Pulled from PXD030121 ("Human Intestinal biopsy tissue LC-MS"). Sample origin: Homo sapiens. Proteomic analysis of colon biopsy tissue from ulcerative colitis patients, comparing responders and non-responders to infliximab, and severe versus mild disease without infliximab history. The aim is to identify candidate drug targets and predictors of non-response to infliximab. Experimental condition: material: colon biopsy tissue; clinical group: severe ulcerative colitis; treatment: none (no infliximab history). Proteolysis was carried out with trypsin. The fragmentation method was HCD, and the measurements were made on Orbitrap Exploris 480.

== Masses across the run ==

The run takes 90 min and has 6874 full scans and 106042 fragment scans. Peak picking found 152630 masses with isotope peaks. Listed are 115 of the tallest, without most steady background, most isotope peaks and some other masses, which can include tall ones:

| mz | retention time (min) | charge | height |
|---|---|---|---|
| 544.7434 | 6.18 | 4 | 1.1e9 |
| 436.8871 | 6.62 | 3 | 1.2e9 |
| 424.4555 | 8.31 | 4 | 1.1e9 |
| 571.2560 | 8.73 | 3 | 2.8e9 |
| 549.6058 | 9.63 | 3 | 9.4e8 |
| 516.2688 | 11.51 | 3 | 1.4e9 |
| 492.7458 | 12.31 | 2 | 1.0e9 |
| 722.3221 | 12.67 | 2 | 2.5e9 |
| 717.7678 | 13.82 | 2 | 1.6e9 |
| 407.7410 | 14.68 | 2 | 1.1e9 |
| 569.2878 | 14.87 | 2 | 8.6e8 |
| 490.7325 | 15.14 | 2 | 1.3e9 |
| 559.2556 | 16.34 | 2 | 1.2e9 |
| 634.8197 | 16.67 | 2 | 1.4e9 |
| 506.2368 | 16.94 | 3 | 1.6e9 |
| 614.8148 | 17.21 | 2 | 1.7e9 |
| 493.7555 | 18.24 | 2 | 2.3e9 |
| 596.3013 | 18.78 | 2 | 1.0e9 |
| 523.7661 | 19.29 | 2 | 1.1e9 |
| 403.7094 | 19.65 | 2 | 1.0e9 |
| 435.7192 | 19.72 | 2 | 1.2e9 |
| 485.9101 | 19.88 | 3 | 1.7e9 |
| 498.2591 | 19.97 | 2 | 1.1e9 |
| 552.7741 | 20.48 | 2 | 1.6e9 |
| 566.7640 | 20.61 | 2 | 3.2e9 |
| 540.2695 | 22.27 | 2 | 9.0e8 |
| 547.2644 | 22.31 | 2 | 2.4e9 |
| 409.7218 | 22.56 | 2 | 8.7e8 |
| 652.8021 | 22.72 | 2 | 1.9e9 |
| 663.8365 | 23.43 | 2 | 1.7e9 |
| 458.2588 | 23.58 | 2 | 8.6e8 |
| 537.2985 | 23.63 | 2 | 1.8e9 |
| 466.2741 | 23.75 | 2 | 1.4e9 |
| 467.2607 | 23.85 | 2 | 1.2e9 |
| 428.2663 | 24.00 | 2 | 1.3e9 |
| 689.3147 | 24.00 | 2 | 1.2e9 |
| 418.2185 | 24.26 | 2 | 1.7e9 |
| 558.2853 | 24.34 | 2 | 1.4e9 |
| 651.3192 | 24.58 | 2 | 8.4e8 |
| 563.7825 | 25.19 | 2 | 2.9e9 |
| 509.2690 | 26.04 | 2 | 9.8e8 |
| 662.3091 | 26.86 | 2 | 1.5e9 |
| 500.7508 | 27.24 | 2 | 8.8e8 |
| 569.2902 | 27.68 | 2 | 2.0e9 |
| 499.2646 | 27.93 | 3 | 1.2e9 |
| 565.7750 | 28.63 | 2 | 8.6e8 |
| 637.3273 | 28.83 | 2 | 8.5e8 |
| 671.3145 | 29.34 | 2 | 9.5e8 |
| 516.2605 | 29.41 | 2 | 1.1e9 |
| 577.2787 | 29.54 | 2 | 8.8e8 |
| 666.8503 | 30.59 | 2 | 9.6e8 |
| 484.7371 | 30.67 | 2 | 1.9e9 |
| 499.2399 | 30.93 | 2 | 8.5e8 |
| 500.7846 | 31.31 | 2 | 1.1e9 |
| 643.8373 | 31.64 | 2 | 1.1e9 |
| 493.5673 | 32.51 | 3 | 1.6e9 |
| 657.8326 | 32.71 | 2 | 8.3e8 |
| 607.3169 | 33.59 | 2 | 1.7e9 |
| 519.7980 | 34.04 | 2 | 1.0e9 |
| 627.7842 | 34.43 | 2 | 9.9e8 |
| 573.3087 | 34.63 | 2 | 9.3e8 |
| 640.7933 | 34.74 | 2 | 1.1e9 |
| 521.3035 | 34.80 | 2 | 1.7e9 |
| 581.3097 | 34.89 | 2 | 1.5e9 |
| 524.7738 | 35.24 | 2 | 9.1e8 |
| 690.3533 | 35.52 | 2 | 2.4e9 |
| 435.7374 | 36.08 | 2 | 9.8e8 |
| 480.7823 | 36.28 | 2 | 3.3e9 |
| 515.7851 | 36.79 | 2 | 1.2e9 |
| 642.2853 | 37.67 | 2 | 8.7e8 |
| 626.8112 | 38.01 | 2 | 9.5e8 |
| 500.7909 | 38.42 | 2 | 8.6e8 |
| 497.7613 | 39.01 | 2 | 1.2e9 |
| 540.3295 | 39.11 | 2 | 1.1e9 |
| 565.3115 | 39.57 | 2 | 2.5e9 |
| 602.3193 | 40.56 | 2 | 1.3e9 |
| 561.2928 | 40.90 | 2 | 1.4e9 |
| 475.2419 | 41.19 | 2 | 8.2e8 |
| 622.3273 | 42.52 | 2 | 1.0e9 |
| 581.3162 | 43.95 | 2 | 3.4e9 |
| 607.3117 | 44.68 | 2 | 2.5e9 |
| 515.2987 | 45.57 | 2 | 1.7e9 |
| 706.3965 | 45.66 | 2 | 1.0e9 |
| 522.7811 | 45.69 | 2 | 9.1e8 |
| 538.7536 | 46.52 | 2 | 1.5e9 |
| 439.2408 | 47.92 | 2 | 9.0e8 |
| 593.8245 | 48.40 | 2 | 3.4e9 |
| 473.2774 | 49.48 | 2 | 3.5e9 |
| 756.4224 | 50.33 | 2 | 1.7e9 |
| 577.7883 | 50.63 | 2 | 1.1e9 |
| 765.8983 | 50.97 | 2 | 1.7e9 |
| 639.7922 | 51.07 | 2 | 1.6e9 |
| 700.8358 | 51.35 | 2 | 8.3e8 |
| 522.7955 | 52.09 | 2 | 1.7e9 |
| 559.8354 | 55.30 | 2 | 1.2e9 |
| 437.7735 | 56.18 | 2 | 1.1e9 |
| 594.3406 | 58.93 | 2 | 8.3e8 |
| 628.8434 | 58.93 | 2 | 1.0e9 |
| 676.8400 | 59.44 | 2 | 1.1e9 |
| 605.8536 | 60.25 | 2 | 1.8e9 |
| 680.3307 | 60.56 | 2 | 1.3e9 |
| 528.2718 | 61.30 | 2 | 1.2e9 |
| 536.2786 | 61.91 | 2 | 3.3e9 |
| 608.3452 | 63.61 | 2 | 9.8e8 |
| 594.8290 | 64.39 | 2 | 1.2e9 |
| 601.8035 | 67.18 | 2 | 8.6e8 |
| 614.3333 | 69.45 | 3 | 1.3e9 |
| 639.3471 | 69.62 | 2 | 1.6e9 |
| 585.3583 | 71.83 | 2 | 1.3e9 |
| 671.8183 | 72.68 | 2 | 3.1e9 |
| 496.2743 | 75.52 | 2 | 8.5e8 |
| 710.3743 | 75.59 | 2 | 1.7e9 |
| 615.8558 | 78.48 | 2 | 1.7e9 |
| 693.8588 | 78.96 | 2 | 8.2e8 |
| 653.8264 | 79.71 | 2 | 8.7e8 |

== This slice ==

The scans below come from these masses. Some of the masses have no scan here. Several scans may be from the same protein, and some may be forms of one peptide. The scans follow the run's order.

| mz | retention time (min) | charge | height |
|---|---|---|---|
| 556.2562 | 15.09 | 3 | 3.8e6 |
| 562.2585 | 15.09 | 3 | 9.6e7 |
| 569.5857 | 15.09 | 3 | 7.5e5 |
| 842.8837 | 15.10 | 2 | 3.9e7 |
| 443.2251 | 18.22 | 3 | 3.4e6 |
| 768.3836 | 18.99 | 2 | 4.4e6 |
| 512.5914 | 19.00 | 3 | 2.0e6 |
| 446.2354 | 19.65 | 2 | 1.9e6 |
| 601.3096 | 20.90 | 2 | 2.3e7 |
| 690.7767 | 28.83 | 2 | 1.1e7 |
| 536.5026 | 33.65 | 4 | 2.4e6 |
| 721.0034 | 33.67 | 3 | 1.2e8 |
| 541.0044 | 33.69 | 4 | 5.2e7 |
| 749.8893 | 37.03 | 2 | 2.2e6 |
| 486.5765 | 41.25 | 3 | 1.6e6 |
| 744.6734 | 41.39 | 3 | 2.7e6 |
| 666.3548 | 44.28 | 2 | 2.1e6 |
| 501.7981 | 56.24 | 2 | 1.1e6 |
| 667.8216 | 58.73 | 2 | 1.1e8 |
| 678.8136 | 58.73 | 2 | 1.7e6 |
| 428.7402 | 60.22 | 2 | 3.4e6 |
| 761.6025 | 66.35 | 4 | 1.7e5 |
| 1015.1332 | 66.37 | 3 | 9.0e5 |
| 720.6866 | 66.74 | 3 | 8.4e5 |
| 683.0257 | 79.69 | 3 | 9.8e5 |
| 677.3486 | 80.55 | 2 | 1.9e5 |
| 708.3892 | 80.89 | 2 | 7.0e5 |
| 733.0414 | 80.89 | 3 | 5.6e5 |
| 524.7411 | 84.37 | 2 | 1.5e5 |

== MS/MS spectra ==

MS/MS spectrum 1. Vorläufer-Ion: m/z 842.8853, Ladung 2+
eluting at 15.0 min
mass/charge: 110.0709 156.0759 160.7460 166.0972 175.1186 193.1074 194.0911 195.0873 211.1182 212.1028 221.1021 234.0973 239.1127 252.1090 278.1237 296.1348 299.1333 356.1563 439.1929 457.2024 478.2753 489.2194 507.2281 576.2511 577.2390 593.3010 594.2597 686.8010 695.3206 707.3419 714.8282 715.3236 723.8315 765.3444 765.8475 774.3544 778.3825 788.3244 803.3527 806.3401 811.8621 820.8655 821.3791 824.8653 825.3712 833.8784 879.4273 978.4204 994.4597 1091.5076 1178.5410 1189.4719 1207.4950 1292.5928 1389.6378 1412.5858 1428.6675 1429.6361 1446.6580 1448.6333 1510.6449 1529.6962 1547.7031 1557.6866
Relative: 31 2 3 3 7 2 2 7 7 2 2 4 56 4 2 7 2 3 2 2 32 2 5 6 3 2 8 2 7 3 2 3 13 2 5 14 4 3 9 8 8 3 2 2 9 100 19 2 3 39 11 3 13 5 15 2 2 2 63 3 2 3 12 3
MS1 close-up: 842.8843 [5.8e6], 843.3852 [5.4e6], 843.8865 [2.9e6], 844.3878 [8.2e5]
Candidates, best first:
1) HTGPNSPDTANDGFVR - confident, 99%
Source protein: Heterogeneous nuclear ribonucleoprotein H (HNRNPH1, P31943) (or a close relative)
Interpreted peaks: 110.0709 = H immonium, 175.1186 = y1, 211.1182 = a2, 212.1028 = PN internal, 221.1021 = b2-H2O, 239.1127 = b2, 278.1237 = b3-H2O, 296.1348 = b3, 299.1333 = PNS internal, 356.1563 = GPNS internal, 478.2753 = y4, 489.2194 = b5-H2O, 507.2281 = b5, 576.2511 = b6-H2O, 577.2390 = b6-NH3, 593.3010 = y5, 594.2597 = b6, 686.8010 = y13-NH3++, 695.3206 = y13++, 707.3419 = y6, 714.8282 = y14-H2O++, 715.3236 = y14-NH3++, 723.8315 = y14++, 765.3444 = y15-H2O++, 765.8475 = y15-NH3++, 774.3544 = y15++, 778.3825 = y7, 788.3244 = b8-H2O, 806.3401 = b8, 833.8784 = precursor-H2O++, 879.4273 = y8, 978.4204 = b10, 994.4597 = y9, 1091.5076 = y10, 1178.5410 = y11, 1189.4719 = b12-H2O, 1207.4950 = b12, 1292.5928 = y12, 1389.6378 = y13, 1429.6361 = y14-NH3, 1446.6580 = y14, 1510.6449 = b15, 1529.6962 = y15-H2O, 1547.7031 = y15

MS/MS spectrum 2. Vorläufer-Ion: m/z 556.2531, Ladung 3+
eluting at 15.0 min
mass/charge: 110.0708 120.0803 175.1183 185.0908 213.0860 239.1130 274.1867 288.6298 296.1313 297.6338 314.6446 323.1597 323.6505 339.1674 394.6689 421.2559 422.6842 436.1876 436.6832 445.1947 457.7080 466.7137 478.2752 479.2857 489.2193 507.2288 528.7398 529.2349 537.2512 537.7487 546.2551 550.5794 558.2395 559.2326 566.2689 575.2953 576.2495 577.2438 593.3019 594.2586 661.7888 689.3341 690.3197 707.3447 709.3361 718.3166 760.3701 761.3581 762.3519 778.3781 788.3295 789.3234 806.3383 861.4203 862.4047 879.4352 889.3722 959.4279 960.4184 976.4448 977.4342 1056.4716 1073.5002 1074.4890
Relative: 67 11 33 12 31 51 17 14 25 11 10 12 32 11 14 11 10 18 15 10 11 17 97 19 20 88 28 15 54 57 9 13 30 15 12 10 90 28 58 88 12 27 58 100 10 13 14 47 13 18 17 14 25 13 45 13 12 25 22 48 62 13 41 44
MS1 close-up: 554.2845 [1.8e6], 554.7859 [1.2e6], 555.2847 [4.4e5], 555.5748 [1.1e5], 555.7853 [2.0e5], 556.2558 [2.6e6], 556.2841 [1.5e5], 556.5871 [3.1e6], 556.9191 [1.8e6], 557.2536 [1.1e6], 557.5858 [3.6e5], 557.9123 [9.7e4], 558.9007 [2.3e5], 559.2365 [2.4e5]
Candidates, best first:
1) HTGPNSPDT[Dehydrated]ANDGFVR - tentative, 50%
2) HTGPNSPD[Dehydrated]TANDGFVR - tentative, 40%
These differ only in where the modification sits.
Source protein: Heterogeneous nuclear ribonucleoprotein H (HNRNPH1, P31943) (or a close relative)
Interpreted peaks for the first candidate: 110.0708 = H immonium, 120.0803 = F immonium, 175.1183 = y1, 185.0908 = SP internal, 213.0860 = PD internal, 239.1130 = b2, 274.1867 = y2, 288.6298 = b6-H2O++, 296.1313 = b3, 297.6338 = b6++, 394.6689 = b8-H2O++, 421.2559 = y3, 436.1876 = b9-H2O++, 436.6832 = b9-NH3++, 445.1947 = b9++, 478.2752 = y4, 489.2193 = b5-H2O, 507.2288 = b5, 528.7398 = y10-NH3++, 537.2512 = y10++, 537.7487 = y10++ isotope, 550.5794 = precursor-NH3+++, 566.2689 = a6, 575.2953 = y5-H2O, 576.2495 = b6-H2O, 593.3019 = y5, 594.2586 = b6, 689.3341 = y6-H2O, 690.3197 = y6-NH3, 707.3447 = y6, 760.3701 = y7-H2O, 761.3581 = y7-NH3, 778.3781 = y7, 788.3295 = b8-H2O, 806.3383 = b8, 861.4203 = y8, 889.3722 = b9, 959.4279 = y9-NH3, 960.4184 = b10, 976.4448 = y9, 1056.4716 = y10-NH3, 1073.5002 = y10

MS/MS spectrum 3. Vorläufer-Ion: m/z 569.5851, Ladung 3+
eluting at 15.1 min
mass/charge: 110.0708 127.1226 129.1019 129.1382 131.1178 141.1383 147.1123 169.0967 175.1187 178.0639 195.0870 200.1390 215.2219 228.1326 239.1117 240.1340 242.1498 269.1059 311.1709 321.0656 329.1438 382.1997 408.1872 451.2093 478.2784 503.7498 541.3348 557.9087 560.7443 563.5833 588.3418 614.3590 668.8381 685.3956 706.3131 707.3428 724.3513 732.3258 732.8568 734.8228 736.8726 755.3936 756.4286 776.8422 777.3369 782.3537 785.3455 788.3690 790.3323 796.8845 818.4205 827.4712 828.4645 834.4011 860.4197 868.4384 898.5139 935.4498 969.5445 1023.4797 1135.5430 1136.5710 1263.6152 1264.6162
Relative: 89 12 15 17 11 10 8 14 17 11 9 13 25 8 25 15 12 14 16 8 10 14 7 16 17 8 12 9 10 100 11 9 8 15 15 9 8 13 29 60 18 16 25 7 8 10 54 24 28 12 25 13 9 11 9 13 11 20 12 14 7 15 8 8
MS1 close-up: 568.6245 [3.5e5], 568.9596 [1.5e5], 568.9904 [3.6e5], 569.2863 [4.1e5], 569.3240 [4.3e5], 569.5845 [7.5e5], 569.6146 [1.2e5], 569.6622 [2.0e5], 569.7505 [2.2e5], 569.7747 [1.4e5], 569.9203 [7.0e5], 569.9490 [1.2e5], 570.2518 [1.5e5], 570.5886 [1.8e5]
Candidates, best first:
1) HTGPNSPDTANDGFVR + a sodium ion in place of a proton (+21.982 Da) (site open) - tentative, 40%
Source protein: Heterogeneous nuclear ribonucleoprotein H (HNRNPH1, P31943) (or a close relative), if the peptide is right
Interpreted peaks: 110.0708 = H immonium, 175.1187 = y1, 239.1117 = b2, 478.2784 = y4, 563.5833 = precursor-H2O+++, 706.3131 = y13++, 707.3428 = y6, 734.8228 = y14++, 776.8422 = y15-NH3++, 777.3369 = y15-NH3++ isotope, 785.3455 = y15++

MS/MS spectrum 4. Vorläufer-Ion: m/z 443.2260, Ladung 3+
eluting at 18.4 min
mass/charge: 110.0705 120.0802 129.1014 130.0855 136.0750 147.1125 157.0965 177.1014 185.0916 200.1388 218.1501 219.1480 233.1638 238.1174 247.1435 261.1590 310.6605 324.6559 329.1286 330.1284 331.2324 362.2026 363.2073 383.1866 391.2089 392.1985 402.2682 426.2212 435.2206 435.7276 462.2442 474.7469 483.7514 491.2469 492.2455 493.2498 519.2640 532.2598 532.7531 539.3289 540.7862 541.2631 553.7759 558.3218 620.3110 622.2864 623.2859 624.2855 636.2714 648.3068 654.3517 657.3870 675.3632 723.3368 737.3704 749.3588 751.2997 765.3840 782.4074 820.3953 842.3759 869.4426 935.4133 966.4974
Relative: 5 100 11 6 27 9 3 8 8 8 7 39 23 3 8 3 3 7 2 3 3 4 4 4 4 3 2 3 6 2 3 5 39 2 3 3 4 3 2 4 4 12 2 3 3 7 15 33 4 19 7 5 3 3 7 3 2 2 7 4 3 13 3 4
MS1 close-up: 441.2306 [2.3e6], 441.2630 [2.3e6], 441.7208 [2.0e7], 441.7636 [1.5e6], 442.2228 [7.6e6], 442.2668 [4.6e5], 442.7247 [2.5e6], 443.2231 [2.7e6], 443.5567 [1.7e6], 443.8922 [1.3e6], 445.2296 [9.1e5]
Candidates, best first:
1) FVDPSQDHALAK - confident, 99%
Source protein: Afadin (AFDN, P55196)
Interpreted peaks: 110.0705 = H immonium, 120.0802 = F immonium, 129.1014 = y1-H2O, 130.0855 = y1-NH3, 147.1125 = y1, 157.0965 = PS-CO internal, 185.0916 = PS internal, 200.1388 = y2-H2O, 218.1501 = y2, 219.1480 = a2, 247.1435 = b2, 331.2324 = y3, 402.2682 = y4, 426.2212 = y8-H2O++, 435.2206 = y8++, 474.7469 = y9-H2O++, 483.7514 = y9++, 532.2598 = y10-H2O++, 532.7531 = y10-NH3++, 539.3289 = y5, 541.2631 = y10++, 636.2714 = PSQDHA internal, 654.3517 = y6, 765.3840 = y7-NH3, 782.4074 = y7, 869.4426 = y8, 966.4974 = y9
Probably co-isolated: FIMESGAK [z=2] - 261.1590 = b2, 362.2026 = y4, 392.1985 = b3, 491.2469 = y5, 622.2864 = y6

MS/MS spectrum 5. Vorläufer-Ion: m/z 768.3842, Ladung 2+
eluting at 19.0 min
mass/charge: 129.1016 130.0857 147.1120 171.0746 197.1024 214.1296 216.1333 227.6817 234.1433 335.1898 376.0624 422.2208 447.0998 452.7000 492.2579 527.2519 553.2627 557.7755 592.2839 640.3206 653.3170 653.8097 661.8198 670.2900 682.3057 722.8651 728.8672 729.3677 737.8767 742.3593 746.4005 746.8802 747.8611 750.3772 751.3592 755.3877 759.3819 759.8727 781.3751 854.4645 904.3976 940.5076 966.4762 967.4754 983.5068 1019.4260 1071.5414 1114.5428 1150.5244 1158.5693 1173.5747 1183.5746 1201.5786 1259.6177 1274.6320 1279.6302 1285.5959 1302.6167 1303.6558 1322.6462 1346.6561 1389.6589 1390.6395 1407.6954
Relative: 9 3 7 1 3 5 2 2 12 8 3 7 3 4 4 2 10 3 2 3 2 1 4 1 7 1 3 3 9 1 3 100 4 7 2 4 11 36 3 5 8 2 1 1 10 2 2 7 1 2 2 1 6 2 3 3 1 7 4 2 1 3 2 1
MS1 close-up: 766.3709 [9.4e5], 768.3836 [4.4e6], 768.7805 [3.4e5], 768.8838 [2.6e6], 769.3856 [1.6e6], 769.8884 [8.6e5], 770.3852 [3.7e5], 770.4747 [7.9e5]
Candidates, best first:
1) GRPC[Carbamidomethyl]K[Carbamyl]IVEMSTSK - fairly confident, 90%
Source protein: Eukaryotic translation initiation factor 5A-1 (EIF5A, P63241) (or a close relative)
Interpreted peaks: 129.1016 = y1-H2O, 130.0857 = y1-NH3, 147.1120 = y1, 197.1024 = b2-NH3, 214.1296 = b2, 216.1333 = y2-H2O, 234.1433 = y2, 335.1898 = y3, 422.2208 = y4, 492.2579 = b8++, 553.2627 = y5, 557.7755 = b9++, 592.2839 = b10-H2O++, 653.3170 = y11-NH3++, 661.8198 = y11++, 682.3057 = y6, 755.3877 = b6, 759.3819 = precursor-H2O++, 759.8727 = precursor-NH3++, 781.3751 = y7, 854.4645 = b7, 966.4762 = b8-NH3, 967.4754 = b8-NH3 isotope, 983.5068 = b8, 1114.5428 = b9, 1173.5747 = a10, 1183.5746 = b10-H2O, 1201.5786 = b10, 1274.6320 = a11, 1285.5959 = b11-NH3, 1302.6167 = b11, 1322.6462 = y11, 1389.6589 = b12

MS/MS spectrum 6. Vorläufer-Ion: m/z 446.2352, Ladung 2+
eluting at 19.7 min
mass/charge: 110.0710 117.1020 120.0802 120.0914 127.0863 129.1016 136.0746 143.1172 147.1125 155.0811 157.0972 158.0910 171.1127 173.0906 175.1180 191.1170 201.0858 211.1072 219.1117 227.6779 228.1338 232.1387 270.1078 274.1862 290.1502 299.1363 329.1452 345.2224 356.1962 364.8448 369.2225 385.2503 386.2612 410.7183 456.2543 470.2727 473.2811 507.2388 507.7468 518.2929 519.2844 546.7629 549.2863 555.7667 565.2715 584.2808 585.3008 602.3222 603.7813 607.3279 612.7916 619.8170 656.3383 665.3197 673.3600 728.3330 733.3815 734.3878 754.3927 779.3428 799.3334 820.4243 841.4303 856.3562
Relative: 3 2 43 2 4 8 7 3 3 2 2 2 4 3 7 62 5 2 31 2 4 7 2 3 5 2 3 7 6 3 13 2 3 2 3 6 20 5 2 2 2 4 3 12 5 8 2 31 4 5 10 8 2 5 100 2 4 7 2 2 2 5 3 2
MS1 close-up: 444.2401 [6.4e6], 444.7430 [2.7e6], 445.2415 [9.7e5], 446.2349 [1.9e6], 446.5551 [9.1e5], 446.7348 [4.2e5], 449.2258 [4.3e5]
Candidates, best first:
1) AFAEQLGR - confident, 99%
Source protein: Probable D-lactate dehydrogenase, mitochondrial (LDHD, Q86WU2)
Interpreted peaks: 120.0802 = F immonium, 158.0910 = y1-NH3, 173.0906 = AE-CO internal, 175.1180 = y1, 191.1170 = a2, 201.0858 = AE internal, 219.1117 = b2, 232.1387 = y2, 290.1502 = b3, 329.1452 = AEQ internal, 345.2224 = y3, 410.7183 = y7++, 456.2543 = y4-NH3, 473.2811 = y4, 585.3008 = y5-NH3, 602.3222 = y5, 656.3383 = y6-NH3, 673.3600 = y6, 820.4243 = y7
Probably co-isolated: LGGPGDSFHTPPR [z=3] - 171.1127 = b2, 228.1338 = b3, 369.2225 = y3, 470.2727 = y4, 607.3279 = y5, 754.3927 = y6, 841.4303 = y7

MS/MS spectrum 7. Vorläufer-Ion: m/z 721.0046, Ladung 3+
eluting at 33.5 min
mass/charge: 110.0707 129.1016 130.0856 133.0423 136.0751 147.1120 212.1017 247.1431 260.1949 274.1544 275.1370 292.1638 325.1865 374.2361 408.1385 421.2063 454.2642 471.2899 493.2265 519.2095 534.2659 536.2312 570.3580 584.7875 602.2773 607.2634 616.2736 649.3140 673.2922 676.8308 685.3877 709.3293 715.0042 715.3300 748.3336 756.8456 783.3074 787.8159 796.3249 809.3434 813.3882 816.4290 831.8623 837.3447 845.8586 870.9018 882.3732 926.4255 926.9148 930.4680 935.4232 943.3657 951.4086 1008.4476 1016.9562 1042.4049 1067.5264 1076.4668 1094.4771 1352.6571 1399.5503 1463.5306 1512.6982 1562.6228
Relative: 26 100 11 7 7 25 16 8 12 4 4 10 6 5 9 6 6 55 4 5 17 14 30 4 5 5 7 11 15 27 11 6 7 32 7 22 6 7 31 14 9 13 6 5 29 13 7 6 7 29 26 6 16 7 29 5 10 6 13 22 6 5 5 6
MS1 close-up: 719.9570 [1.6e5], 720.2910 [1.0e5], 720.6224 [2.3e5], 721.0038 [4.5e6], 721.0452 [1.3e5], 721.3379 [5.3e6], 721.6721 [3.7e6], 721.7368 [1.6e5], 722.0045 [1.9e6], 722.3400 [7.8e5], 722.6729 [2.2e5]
Candidates, best first:
1) KYEDIC[Carbamidomethyl]PSTHNMDVPNIK - confident, 99%
Source protein: Eukaryotic translation initiation factor 5A-1 (EIF5A, P63241) (or a close relative)
Interpreted peaks: 110.0707 = H immonium, 129.1016 = y1-H2O, 130.0856 = y1-NH3, 133.0423 = C(cam) immonium, 136.0751 = Y immonium, 147.1120 = y1, 212.1017 = PN internal, 260.1949 = y2, 274.1544 = b2-H2O, 275.1370 = b2-NH3, 292.1638 = b2, 325.1865 = PNI internal, 374.2361 = y3, 408.1385 = YED internal, 421.2063 = b3, 454.2642 = y4-NH3, 471.2899 = y4, 519.2095 = b4-NH3, 534.2659 = y9++, 536.2312 = b4, 570.3580 = y5, 584.7875 = y10++, 607.2634 = b10-H2O++, 616.2736 = b10++, 649.3140 = b5, 673.2922 = b11++, 676.8308 = y12++, 685.3877 = y6, 715.0042 = precursor-H2O+++, 715.3300 = precursor-NH3+++, 748.3336 = y13-NH3++, 756.8456 = y13++, 787.8159 = b13-NH3++, 796.3249 = b13++, 809.3434 = b6, 813.3882 = y14++, 816.4290 = y7, 837.3447 = b14-NH3++, 845.8586 = b14++, 870.9018 = y15++, 926.4255 = y16-H2O++, 926.9148 = y16-NH3++, 930.4680 = y8, 935.4232 = y16++, 951.4086 = b16++, 1008.4476 = y17-NH3++, 1016.9562 = y17++, 1067.5264 = y9, 1076.4668 = b9-H2O, 1094.4771 = b9, 1352.6571 = y12, 1512.6982 = y13

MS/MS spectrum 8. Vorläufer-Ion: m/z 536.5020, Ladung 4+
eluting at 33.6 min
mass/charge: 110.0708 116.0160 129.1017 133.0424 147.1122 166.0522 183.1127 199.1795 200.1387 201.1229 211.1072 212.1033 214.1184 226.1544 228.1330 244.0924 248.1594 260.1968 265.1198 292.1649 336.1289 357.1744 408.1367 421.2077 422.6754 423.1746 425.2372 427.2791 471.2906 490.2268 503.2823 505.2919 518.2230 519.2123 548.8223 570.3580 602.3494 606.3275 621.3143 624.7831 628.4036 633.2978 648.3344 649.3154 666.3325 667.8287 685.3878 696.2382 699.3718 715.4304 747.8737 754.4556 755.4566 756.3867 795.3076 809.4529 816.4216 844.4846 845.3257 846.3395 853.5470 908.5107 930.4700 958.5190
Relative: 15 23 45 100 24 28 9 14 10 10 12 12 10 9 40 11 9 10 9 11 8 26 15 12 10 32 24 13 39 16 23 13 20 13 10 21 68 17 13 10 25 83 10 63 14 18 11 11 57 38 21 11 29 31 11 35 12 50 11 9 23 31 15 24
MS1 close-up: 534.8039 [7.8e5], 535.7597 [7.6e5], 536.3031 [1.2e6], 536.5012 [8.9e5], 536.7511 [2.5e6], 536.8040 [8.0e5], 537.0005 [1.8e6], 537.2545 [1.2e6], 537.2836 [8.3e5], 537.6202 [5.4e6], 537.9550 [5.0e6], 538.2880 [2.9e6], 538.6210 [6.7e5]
Against scan 7, this peptide measures about 18.01 Da lighter. The peaks in common include scan 7's b5, y1, y2, y4, y5, y6, y7 and y8. Moved by the same mass, divided by the ion's charge: scan 7's y12++ to 667.8287.
Candidates, best first:
1) KYEDIC[Carbamidomethyl]PST[Dehydrated]HNMDVPNIK - tentative, 50%
2) KYEDIC[Carbamidomethyl]PS[Dehydrated]THNMDVPNIK - doubtful, 35%
These differ only in where the modification sits.
Source protein: Eukaryotic translation initiation factor 5A-1 (EIF5A, P63241) (or a close relative)
Interpreted peaks for the first candidate: 110.0708 = H immonium, 129.1017 = y1-H2O, 133.0424 = C(cam) immonium, 147.1122 = y1, 211.1072 = b3++, 260.1968 = y2, 292.1649 = b2, 408.1367 = YED internal, 421.2077 = b3, 471.2906 = y4, 518.2230 = b4-H2O, 519.2123 = b4-NH3, 570.3580 = y5, 649.3154 = b5, 667.8287 = y12++, 685.3878 = y6, 816.4216 = y7, 930.4700 = y8

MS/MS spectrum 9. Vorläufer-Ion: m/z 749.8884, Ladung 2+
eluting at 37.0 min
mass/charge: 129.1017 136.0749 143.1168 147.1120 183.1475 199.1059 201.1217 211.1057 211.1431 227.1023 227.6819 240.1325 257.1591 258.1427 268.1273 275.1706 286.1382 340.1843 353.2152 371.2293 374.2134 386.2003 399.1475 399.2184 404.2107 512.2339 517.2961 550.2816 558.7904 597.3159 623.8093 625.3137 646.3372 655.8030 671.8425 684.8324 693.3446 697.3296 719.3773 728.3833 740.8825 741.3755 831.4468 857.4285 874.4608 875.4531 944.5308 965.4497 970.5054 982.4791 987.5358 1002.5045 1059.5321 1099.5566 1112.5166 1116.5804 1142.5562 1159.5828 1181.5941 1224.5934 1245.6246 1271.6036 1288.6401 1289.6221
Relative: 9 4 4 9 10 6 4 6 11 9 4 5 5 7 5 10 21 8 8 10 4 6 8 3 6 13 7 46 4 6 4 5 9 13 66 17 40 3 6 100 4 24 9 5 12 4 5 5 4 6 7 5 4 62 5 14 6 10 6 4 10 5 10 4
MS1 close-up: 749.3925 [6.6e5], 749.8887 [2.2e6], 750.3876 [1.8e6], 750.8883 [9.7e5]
Candidates, best first:
1) LPEGDLGK[Carbamyl]EIEQK - leaning, 80%
Source protein: Eukaryotic translation initiation factor 5A-1 (EIF5A, P63241) (or a close relative), if the peptide is right
Interpreted peaks: 129.1017 = y1-H2O, 147.1120 = y1, 183.1475 = a2, 211.1431 = b2, 257.1591 = y2-H2O, 258.1427 = y2-NH3, 275.1706 = y2, 286.1382 = GDL internal, 340.1843 = b3, 386.2003 = y3-H2O, 399.1475 = PEGD internal, 404.2107 = y3, 512.2339 = b5, 517.2961 = y4, 625.3137 = b6, 646.3372 = y5, 684.8324 = y12-NH3++, 693.3446 = y12++, 740.8825 = precursor-H2O++, 741.3755 = precursor-NH3++, 857.4285 = y7-NH3, 874.4608 = y7, 965.4497 = b9-NH3, 970.5054 = y8-NH3, 982.4791 = b9, 987.5358 = y8, 1142.5562 = y10-NH3, 1159.5828 = y10, 1224.5934 = b11, 1271.6036 = y11-NH3, 1288.6401 = y11

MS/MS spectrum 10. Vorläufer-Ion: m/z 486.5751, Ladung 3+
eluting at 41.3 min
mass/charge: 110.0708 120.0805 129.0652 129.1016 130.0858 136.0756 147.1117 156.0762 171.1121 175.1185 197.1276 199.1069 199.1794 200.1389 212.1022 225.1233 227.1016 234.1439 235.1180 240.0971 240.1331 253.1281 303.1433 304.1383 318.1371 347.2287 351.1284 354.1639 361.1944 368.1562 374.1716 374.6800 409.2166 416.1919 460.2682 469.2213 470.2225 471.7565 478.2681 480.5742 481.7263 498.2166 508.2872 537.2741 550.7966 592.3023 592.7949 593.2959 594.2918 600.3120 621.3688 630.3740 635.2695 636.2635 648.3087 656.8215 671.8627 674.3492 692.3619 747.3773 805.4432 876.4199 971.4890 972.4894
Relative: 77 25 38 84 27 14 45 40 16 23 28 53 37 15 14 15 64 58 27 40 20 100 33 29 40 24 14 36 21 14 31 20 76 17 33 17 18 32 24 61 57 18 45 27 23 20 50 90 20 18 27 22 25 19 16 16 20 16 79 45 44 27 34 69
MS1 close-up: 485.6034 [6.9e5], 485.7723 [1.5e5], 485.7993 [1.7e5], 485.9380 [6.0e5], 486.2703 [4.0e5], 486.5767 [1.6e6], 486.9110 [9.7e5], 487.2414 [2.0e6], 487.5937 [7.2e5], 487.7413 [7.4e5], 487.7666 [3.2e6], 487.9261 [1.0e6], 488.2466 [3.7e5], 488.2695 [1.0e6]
Candidates, best first:
1) QQQMHIVDMLSK - confident, 99%
Source protein: Afadin (AFDN, P55196)
Interpreted peaks: 110.0708 = H immonium, 129.1016 = y1-H2O, 130.0858 = y1-NH3, 147.1117 = y1, 234.1439 = y2, 240.0971 = b2-NH3, 318.1371 = b5-H2O++, 347.2287 = y3, 368.1562 = b3-NH3, 374.6800 = b6-H2O++, 471.7565 = y8++, 478.2681 = y4, 480.5742 = precursor-H2O+++, 481.7263 = b8-H2O++, 498.2166 = b4-H2O, 537.2741 = y9++, 592.3023 = y10-H2O++, 592.7949 = y10-NH3++, 593.2959 = y5, 635.2695 = b5-H2O, 636.2635 = b5-NH3, 656.8215 = y11-NH3++, 674.3492 = y6-H2O, 692.3619 = y6, 805.4432 = y7

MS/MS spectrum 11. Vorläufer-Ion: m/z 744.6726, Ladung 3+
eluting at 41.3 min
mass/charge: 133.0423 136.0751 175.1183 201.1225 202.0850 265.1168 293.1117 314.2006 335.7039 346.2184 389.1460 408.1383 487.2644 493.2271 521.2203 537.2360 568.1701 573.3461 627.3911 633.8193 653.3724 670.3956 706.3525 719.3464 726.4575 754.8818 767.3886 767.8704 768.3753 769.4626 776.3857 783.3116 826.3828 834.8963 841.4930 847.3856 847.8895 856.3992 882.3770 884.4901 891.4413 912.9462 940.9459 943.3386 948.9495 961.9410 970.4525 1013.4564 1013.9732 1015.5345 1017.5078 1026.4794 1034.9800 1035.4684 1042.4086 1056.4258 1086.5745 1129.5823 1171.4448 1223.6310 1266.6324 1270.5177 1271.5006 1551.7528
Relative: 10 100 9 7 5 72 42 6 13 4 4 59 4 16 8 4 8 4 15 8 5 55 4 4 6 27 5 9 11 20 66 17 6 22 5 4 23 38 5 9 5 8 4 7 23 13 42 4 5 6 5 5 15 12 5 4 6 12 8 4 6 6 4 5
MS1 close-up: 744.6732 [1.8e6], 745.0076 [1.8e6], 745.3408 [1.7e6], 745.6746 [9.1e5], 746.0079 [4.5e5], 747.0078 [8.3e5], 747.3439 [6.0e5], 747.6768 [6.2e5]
Candidates, best first:
1) YEDIC[Carbamidomethyl]PSTHNMDVPNIK[Carbamyl]R - fairly confident, 90%
Source protein: Eukaryotic translation initiation factor 5A-1 (EIF5A, P63241) (or a close relative)
Interpreted peaks: 133.0423 = C(cam) immonium, 136.0751 = Y immonium, 175.1183 = y1, 265.1168 = a2, 293.1117 = b2, 335.7039 = y5++, 346.2184 = y2, 389.1460 = DIC[Carbamidomethyl] internal, 408.1383 = b3, 493.2271 = a4, 521.2203 = b4, 537.2360 = PSTHN internal, 573.3461 = y4, 633.8193 = y10++, 653.3724 = y5-NH3, 670.3956 = y5, 719.3464 = y12-NH3++, 767.3886 = y13-H2O++, 767.8704 = y13-NH3++, 768.3753 = y13-NH3++ isotope, 769.4626 = y6, 776.3857 = y13++, 847.3856 = y14-H2O++, 847.8895 = y14-NH3++, 856.3992 = y14++, 884.4901 = y7, 912.9462 = y15++, 961.9410 = y16-NH3++, 970.4525 = y16++, 1015.5345 = y8, 1034.9800 = y17++, 1129.5823 = y9, 1266.6324 = y10, 1551.7528 = y13

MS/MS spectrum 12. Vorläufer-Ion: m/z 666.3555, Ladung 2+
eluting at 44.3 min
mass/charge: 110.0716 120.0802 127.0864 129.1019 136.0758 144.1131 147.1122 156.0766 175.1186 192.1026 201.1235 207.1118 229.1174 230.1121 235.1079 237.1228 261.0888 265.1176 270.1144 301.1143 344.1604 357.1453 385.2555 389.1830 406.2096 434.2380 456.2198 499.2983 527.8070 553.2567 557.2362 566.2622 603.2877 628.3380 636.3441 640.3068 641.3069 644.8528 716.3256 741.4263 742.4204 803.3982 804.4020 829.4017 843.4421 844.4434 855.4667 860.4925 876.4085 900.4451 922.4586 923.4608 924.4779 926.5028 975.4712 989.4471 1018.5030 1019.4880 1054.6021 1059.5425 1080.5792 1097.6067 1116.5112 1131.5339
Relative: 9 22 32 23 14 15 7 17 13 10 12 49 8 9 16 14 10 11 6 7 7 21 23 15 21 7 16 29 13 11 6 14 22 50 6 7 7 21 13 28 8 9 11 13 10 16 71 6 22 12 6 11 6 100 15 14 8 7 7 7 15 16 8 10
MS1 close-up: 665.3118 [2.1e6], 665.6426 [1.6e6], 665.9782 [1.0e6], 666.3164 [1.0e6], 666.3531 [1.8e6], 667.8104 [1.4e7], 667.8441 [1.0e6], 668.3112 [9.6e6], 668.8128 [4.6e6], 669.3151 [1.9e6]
Candidates, best first:
1) SFK[Carbamyl]ANLENPIR - fairly confident, 90%
Source protein: Pyruvate dehydrogenase protein X component, mitochondrial (PDHX, O00330)
Interpreted peaks: 120.0802 = F immonium, 175.1186 = y1, 207.1118 = a2, 235.1079 = b2, 385.2555 = y3, 389.1830 = b3-NH3, 406.2096 = b3, 499.2983 = y4, 628.3380 = y5, 741.4263 = y6, 855.4667 = y7, 926.5028 = y8, 1080.5792 = y9-NH3, 1097.6067 = y9

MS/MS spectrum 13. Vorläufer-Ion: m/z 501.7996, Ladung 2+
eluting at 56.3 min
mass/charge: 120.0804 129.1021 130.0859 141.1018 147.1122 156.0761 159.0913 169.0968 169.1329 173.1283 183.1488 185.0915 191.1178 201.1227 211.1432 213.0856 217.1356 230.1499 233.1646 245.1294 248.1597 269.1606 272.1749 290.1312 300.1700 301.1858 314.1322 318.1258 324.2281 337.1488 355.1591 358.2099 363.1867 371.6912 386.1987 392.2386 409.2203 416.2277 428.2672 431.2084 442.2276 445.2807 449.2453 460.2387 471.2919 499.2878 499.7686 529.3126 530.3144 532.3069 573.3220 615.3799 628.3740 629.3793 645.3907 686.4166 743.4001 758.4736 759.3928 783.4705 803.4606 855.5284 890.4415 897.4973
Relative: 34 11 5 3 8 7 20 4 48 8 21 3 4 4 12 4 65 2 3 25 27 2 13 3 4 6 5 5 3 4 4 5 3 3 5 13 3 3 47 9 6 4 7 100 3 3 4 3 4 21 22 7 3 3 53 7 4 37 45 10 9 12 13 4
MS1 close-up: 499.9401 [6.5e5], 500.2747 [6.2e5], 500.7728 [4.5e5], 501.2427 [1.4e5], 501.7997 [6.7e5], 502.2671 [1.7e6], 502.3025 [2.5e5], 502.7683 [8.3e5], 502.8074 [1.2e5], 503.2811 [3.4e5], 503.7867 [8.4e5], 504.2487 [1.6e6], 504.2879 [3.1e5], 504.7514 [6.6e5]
Candidates, best first:
1) FPILSANIK - confident, 99%
Source protein: 5'-nucleotidase (NT5E, P21589)
Interpreted peaks: 120.0804 = F immonium, 129.1021 = y1-H2O, 130.0859 = y1-NH3, 147.1122 = y1, 217.1356 = a2, 245.1294 = b2, 324.2281 = PIL internal, 358.2099 = b3, 386.1987 = LSAN internal, 428.2672 = y8++, 445.2807 = y4, 471.2919 = b4, 532.3069 = y5, 645.3907 = y6, 743.4001 = b7, 758.4736 = y7, 855.5284 = y8
Probably co-isolated: LMWIPDTK [z=2] - 248.1597 = y2, 363.1867 = y3, 431.2084 = b3, 460.2387 = y4, 573.3220 = y5, 890.4415 = y7

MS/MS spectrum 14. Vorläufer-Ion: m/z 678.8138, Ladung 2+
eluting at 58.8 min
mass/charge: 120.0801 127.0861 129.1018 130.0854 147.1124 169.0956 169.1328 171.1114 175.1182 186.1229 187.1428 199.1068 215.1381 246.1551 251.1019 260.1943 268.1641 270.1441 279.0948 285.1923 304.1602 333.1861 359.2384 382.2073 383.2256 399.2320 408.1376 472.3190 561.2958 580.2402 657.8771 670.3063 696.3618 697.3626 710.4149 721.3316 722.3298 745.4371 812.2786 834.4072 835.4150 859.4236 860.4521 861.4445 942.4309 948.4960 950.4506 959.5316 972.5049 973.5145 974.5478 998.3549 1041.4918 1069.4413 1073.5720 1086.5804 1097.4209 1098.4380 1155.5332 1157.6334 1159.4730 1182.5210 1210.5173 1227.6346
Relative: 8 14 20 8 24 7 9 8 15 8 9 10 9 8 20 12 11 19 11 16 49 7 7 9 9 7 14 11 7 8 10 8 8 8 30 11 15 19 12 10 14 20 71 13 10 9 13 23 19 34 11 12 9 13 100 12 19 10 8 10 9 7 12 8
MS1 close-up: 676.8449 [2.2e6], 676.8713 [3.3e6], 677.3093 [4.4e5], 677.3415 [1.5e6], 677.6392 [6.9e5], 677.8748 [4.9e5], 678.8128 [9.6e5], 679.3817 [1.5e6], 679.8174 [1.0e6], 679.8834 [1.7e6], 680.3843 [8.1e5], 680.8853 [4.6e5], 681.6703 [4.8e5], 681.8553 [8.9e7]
Candidates, best first:
1) SNNVEMDWVLK with a sodium ion in place of a proton (+21.982 Da) (unlocalised) - tentative, 40%
Source protein: Heterogeneous nuclear ribonucleoprotein H (HNRNPH1, P31943), if the peptide is right
Interpreted peaks: 129.1018 = y1-H2O, 130.0854 = y1-NH3, 147.1124 = y1, 260.1943 = y2, 670.3063 = precursor-NH3++, 812.2786 = b7, 942.4309 = y7, 998.3549 = b8, 1041.4918 = y8, 1097.4209 = b9, 1155.5332 = y9, 1210.5173 = b10

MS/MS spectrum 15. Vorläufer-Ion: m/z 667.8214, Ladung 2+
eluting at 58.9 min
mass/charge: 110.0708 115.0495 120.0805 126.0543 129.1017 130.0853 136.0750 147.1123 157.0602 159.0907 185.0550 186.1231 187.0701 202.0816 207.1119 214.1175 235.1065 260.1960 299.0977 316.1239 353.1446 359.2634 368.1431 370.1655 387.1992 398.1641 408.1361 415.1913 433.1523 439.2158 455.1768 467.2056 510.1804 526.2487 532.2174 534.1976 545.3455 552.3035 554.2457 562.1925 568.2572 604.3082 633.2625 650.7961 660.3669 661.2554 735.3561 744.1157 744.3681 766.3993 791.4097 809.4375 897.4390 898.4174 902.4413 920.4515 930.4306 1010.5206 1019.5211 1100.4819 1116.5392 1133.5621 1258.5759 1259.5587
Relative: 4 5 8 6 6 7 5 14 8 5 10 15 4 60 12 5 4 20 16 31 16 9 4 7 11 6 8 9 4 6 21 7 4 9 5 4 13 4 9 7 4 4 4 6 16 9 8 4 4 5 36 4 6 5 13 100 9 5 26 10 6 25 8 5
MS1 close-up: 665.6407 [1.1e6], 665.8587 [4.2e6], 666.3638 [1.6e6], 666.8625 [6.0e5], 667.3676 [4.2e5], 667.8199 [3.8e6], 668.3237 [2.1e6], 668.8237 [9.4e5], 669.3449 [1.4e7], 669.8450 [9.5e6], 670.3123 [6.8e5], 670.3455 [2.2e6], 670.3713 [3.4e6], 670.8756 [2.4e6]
Candidates, best first:
1) SNNVEMDWVLK - confident, 99%
Source protein: Heterogeneous nuclear ribonucleoprotein H (HNRNPH1, P31943)
Interpreted peaks: 129.1017 = y1-H2O, 130.0853 = y1-NH3, 147.1123 = y1, 159.0907 = W immonium, 185.0550 = b2-NH3, 186.1231 = NV-CO internal, 202.0816 = b2, 214.1175 = NV internal, 260.1960 = y2, 299.0977 = b3-NH3, 316.1239 = b3, 359.2634 = y3, 387.1992 = y6-H2O++, 398.1641 = b4-NH3, 415.1913 = b4, 433.1523 = MDW internal, 532.2174 = MDWV internal, 545.3455 = y4, 562.1925 = EMDW internal, 660.3669 = y5, 791.4097 = y6, 902.4413 = y7-H2O, 920.4515 = y7, 1019.5211 = y8, 1116.5392 = y9-NH3, 1133.5621 = y9

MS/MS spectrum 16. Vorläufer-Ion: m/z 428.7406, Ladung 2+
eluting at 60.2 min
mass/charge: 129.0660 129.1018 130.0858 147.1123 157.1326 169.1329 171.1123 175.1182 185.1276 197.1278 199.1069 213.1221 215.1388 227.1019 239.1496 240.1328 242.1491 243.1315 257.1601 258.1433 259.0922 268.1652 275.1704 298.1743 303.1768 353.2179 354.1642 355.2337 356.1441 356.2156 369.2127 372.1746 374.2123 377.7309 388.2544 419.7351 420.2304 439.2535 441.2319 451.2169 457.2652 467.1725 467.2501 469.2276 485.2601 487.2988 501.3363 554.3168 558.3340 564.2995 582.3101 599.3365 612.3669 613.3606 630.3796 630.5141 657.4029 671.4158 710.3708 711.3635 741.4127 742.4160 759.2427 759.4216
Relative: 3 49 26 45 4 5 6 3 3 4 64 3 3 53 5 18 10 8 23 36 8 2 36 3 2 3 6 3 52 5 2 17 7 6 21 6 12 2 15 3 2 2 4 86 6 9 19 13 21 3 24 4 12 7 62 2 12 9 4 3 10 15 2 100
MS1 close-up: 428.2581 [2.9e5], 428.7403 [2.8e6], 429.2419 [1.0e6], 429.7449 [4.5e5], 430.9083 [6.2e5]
Candidates, best first:
1) EEPLLQK - leaning, 65%
Interpreted peaks: 129.1018 = y1-H2O, 130.0858 = y1-NH3, 147.1123 = y1, 257.1601 = y2-H2O, 258.1433 = y2-NH3, 259.0922 = b2, 275.1704 = y2, 355.2337 = LLQ internal, 356.1441 = b3, 388.2544 = y3, 419.7351 = precursor-H2O++, 420.2304 = precursor-NH3++, 441.2319 = a4, 451.2169 = b4-H2O, 469.2276 = b4, 501.3363 = y4, 554.3168 = a5, 564.2995 = b5-H2O, 582.3101 = b5, 710.3708 = b6

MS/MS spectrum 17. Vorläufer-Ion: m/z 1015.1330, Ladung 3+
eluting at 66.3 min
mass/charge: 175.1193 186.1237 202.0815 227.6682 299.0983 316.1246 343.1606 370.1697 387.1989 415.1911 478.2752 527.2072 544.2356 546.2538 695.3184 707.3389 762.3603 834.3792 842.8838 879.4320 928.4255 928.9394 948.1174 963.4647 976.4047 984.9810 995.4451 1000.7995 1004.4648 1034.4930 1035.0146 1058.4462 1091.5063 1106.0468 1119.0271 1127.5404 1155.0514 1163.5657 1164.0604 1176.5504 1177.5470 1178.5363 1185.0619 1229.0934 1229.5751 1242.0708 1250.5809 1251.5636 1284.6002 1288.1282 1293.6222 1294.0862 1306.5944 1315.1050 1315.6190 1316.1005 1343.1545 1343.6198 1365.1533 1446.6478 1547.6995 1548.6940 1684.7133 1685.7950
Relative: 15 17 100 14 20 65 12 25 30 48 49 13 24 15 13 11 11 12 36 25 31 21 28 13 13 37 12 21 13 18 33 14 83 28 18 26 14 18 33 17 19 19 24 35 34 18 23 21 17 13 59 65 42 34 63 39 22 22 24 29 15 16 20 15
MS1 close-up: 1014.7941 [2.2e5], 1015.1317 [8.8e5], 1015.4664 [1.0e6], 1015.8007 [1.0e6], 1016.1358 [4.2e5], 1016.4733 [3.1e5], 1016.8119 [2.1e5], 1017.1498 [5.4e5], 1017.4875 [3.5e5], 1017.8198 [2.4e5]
Relative to scan 1, this peptide measures about 1358.62 Da heavier. Recurring here: that scan's y4, y6, y8, y10, y11, y13++, y14 and y15.
Candidates, best first:
1) SNNVEMDWVLK[Carbamyl]HTGPNSPDTANDGFVR - fairly confident, 90%
Source protein: Heterogeneous nuclear ribonucleoprotein H (HNRNPH1, P31943)
Interpreted peaks: 175.1193 = y1, 202.0815 = b2, 299.0983 = b3-NH3, 316.1246 = b3, 343.1606 = NVE internal, 370.1697 = TGPN internal, 387.1989 = a4, 415.1911 = b4, 478.2752 = y4, 527.2072 = b5-NH3, 544.2356 = b5, 546.2538 = y10++, 695.3184 = y13++, 707.3389 = y6, 834.3792 = y16-NH3++, 842.8838 = y16++, 879.4320 = y8, 928.4255 = y17++, 984.9810 = y18++, 1091.5063 = y10, 1119.0271 = y20-NH3++, 1127.5404 = y20++, 1176.5504 = y21-NH3++, 1178.5363 = y11, 1185.0619 = y21++, 1242.0708 = y22-NH3++, 1250.5809 = y22++, 1306.5944 = y23-NH3++, 1315.1050 = y23++, 1446.6478 = y14, 1547.6995 = y15, 1548.6940 = y15 isotope

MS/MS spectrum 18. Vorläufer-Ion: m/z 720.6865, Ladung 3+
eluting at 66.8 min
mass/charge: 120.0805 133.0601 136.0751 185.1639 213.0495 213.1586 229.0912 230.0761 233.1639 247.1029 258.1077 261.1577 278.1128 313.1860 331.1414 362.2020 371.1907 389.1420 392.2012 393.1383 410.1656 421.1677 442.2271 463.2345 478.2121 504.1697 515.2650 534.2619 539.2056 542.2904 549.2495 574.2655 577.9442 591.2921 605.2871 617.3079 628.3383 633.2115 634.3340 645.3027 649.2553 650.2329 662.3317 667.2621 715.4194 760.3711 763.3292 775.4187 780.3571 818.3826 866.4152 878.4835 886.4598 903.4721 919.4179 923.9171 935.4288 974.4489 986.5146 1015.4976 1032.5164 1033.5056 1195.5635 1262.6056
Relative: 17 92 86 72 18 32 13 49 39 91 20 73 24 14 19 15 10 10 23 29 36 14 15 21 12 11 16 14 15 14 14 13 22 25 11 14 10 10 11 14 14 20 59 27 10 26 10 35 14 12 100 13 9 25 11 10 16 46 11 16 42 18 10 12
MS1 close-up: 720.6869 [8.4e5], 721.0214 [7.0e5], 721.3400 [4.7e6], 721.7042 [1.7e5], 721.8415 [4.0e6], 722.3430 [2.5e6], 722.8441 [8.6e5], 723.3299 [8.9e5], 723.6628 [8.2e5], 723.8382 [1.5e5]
Candidates, best first:
1) LVTDPDSGLC[Carbamidomethyl]SHYWGAIIR - fairly confident, 90%
Source protein: Afadin (AFDN, P55196)
Interpreted peaks: 136.0751 = Y immonium, 185.1639 = a2, 213.1586 = b2, 331.1414 = GLC[Carbamidomethyl] internal, 715.4194 = y6, 760.3711 = y13++, 866.4152 = y15++, 878.4835 = y7, 923.9171 = y16++, 974.4489 = y17++, 1262.6056 = y10
Probably co-isolated: LFMAQALQEYNN [z=2] - 133.0601 = y1, 247.1029 = y2, 261.1577 = b2, 392.2012 = b3, 410.1656 = y3, 463.2345 = b4, 539.2056 = y4, 591.2921 = b5, 662.3317 = b6, 667.2621 = y5, 903.4721 = b8, 1032.5164 = b9

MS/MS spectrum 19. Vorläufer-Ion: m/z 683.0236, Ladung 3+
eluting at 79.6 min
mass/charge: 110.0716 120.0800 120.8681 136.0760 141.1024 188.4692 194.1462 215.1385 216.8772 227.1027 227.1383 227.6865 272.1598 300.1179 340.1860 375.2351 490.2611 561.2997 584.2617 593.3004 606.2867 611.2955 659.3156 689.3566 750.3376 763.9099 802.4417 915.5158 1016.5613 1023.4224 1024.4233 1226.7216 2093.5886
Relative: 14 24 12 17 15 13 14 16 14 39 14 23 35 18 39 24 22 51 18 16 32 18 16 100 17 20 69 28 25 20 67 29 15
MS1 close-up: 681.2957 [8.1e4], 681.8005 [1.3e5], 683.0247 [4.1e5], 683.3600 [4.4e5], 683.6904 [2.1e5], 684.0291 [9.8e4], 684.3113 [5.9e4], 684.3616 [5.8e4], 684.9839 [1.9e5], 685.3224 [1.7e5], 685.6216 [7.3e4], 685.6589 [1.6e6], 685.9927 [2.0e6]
Candidates, best first:
1) SALYSPSDPLTLLQADTVR - confident, 99%
Source protein: Sulfhydryl oxidase 1 (QSOX1, O00391)
Interpreted peaks: 136.0760 = Y immonium, 215.1385 = LT internal, 272.1598 = b3, 300.1179 = PSD internal, 375.2351 = y3, 490.2611 = y4, 561.2997 = y5, 689.3566 = y6, 802.4417 = y7, 915.5158 = y8, 1016.5613 = y9, 1226.7216 = y11

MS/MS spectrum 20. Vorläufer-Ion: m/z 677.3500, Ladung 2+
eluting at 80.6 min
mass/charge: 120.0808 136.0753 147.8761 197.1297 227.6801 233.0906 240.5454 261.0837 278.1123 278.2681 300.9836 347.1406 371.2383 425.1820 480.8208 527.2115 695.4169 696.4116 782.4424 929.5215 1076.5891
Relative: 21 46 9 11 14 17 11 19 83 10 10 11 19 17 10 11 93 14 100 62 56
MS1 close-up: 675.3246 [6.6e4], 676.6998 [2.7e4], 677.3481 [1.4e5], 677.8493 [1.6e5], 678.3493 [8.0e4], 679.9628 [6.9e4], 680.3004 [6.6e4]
Candidates, best first:
1) YNFFSPLNPVR - confident, 99%
Source protein: Heterogeneous nuclear ribonucleoprotein H (HNRNPH1, P31943) (or a close relative)
Interpreted peaks: 120.0808 = F immonium, 136.0753 = Y immonium, 197.1297 = PV internal, 261.0837 = b2-NH3, 278.1123 = b2, 371.2383 = y3, 425.1820 = b3, 695.4169 = y6, 782.4424 = y7, 929.5215 = y8, 1076.5891 = y9

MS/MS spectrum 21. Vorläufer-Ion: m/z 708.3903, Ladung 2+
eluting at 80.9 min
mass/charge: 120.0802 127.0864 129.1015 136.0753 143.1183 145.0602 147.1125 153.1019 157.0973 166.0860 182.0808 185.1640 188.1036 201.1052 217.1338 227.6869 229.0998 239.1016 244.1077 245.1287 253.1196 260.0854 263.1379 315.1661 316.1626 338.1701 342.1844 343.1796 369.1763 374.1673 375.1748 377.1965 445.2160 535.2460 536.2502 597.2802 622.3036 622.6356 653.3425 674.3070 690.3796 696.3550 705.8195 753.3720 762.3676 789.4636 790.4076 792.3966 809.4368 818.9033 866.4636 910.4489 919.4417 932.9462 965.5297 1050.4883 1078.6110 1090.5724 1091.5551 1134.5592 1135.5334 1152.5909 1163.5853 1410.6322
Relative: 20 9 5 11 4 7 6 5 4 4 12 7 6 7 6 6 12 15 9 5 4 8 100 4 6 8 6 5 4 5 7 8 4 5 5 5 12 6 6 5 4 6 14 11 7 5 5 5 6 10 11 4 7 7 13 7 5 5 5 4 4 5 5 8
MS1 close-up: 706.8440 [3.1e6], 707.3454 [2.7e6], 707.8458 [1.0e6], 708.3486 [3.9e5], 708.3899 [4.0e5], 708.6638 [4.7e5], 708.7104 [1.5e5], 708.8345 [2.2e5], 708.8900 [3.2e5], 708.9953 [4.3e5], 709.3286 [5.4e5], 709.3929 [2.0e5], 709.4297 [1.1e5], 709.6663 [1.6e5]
Candidates, best first:
1) VLPVGDEVVGIVGY - fairly confident, 90%
Source protein: 5'-nucleotidase (NT5E, P21589)
Interpreted peaks: 136.0753 = Y immonium, 182.0808 = y1, 185.1640 = a2, 239.1016 = y2, 338.1701 = y3, 809.4368 = b8, 965.5297 = b10, 1078.6110 = b11

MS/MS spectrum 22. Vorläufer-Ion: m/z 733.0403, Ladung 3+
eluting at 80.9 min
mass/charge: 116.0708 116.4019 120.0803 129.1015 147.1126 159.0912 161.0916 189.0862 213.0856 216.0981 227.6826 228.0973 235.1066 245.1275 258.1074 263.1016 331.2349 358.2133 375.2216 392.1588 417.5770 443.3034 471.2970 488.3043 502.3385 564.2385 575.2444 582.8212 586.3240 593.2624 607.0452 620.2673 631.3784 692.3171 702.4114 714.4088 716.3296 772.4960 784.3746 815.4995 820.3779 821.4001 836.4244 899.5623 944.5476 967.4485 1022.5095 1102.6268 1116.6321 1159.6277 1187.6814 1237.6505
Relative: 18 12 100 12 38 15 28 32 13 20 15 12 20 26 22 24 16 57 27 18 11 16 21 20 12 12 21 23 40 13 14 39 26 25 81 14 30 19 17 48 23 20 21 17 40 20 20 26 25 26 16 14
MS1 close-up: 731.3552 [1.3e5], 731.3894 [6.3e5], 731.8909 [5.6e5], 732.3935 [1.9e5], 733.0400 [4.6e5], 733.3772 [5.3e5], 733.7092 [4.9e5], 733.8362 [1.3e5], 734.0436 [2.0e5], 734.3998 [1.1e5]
Candidates, best first:
1) STGEAFVQFASQEIAEK[Carbamyl]ALK - fairly confident, 90%
Source protein: Heterogeneous nuclear ribonucleoprotein H (HNRNPH1, P31943) (or a close relative)
Interpreted peaks: 120.0803 = F immonium, 129.1015 = y1-H2O, 147.1126 = y1, 161.0916 = a2, 189.0862 = b2, 216.0981 = SQ internal, 228.0973 = b3-H2O, 258.1074 = QE internal, 331.2349 = y3, 502.3385 = y4, 575.2444 = b6-H2O, 593.2624 = b6, 631.3784 = y5, 692.3171 = b7, 702.4114 = y6, 815.4995 = y7, 820.3779 = b8, 944.5476 = y8, 967.4485 = b9, 1159.6277 = y10

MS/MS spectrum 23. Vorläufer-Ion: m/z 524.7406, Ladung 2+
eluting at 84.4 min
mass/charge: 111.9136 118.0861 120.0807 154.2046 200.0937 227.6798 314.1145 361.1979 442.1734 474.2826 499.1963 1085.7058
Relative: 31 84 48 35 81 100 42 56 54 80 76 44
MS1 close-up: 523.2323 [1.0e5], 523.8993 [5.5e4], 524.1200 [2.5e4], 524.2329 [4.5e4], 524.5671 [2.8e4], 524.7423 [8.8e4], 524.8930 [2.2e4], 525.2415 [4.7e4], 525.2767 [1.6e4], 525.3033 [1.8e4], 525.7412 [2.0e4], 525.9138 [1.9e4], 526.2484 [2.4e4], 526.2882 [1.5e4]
Candidates, best first:
1) C[Pyro-carbamidomethyl]GLQGFDGIV - tentative, 40%
Source protein: Ketohexokinase (KHK, P50053), if the peptide is right
Interpreted peaks: 118.0861 = y1, 120.0807 = F immonium, 314.1145 = b3, 442.1734 = b4, 499.1963 = b5

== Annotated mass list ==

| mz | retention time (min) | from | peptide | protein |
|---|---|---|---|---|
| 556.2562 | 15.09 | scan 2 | HTGPNSPDT[Dehydrated]ANDGFVR (site uncertain) | HNRNPH1 (or a close relative) |
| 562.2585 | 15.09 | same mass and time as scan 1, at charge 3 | HTGPNSPDTANDGFVR | HNRNPH1 (or a close relative) |
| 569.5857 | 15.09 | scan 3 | HTGPNSPDTANDGFVR with a sodium ion in place of a proton (+21.982 Da); the site is not settled (only a guess) | HNRNPH1 (or a close relative), if the peptide is right |
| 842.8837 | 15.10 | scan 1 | HTGPNSPDTANDGFVR | HNRNPH1 (or a close relative) |
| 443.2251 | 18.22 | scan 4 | FVDPSQDHALAK | AFDN |
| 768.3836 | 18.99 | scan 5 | GRPC[Carbamidomethyl]K[Carbamyl]IVEMSTSK | EIF5A (or a close relative) |
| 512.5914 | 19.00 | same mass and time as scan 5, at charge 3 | GRPC[Carbamidomethyl]K[Carbamyl]IVEMSTSK | EIF5A (or a close relative) |
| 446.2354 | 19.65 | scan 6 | AFAEQLGR | LDHD |
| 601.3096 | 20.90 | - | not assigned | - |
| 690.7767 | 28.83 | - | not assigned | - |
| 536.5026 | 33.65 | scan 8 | KYEDIC[Carbamidomethyl]PST[Dehydrated]HNMDVPNIK (site uncertain) | EIF5A (or a close relative) |
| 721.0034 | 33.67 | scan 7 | KYEDIC[Carbamidomethyl]PSTHNMDVPNIK | EIF5A (or a close relative) |
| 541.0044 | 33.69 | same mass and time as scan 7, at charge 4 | KYEDIC[Carbamidomethyl]PSTHNMDVPNIK | EIF5A (or a close relative) |
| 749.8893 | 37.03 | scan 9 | LPEGDLGK[Carbamyl]EIEQK (uncertain) | EIF5A (or a close relative), if the peptide is right |
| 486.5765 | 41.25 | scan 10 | QQQMHIVDMLSK | AFDN |
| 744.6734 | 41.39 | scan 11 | YEDIC[Carbamidomethyl]PSTHNMDVPNIK[Carbamyl]R | EIF5A (or a close relative) |
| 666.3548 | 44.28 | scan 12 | SFK[Carbamyl]ANLENPIR | PDHX |
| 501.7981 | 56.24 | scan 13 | FPILSANIK | NT5E |
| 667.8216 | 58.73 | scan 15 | SNNVEMDWVLK | HNRNPH1 |
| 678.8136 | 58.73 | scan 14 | SNNVEMDWVLK and a sodium ion in place of a proton (+21.982 Da), position not fixed by the fragments (only a guess) | HNRNPH1, if the peptide is right |
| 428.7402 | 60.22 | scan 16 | EEPLLQK (uncertain) | - |
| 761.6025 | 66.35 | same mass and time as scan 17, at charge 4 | SNNVEMDWVLK[Carbamyl]HTGPNSPDTANDGFVR | HNRNPH1 |
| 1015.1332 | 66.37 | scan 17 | SNNVEMDWVLK[Carbamyl]HTGPNSPDTANDGFVR | HNRNPH1 |
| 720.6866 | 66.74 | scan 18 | LVTDPDSGLC[Carbamidomethyl]SHYWGAIIR | AFDN |
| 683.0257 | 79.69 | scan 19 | SALYSPSDPLTLLQADTVR | QSOX1 |
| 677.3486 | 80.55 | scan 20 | YNFFSPLNPVR | HNRNPH1 (or a close relative) |
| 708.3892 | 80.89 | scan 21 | VLPVGDEVVGIVGY | NT5E |
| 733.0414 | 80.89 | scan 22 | STGEAFVQFASQEIAEK[Carbamyl]ALK | HNRNPH1 (or a close relative) |
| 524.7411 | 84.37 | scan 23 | C[Pyro-carbamidomethyl]GLQGFDGIV (only a guess) | KHK, if the peptide is right |

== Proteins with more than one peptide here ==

- Scans 1, 2, 15, 17, 20 and 22: 5 peptides of Heterogeneous nuclear ribonucleoprotein H (HNRNPH1, P31943). These scans cover residues 88-114, 151-170 and 306-316 of its 449 residues. 3 of the peptides could also come from a close relative. Scans 3 and 14 may belong here too.
- Scans 4, 10 and 18: 3 peptides of Afadin (AFDN, P55196). These scans cover residues 499-510, 802-820 and 1527-1538 of its 1824 residues.
- Scans 5, 7, 8 and 11: 3 peptides of Eukaryotic translation initiation factor 5A-1 (EIF5A, P63241). These scans cover residues 35-47 and 68-86 of its 154 residues. Each could also come from a close relative. Scan 9 may belong here too.
- Scans 13 and 21: 2 peptides of 5'-nucleotidase (NT5E, P21589). These scans cover residues 137-145 and 163-176 of its 574 residues.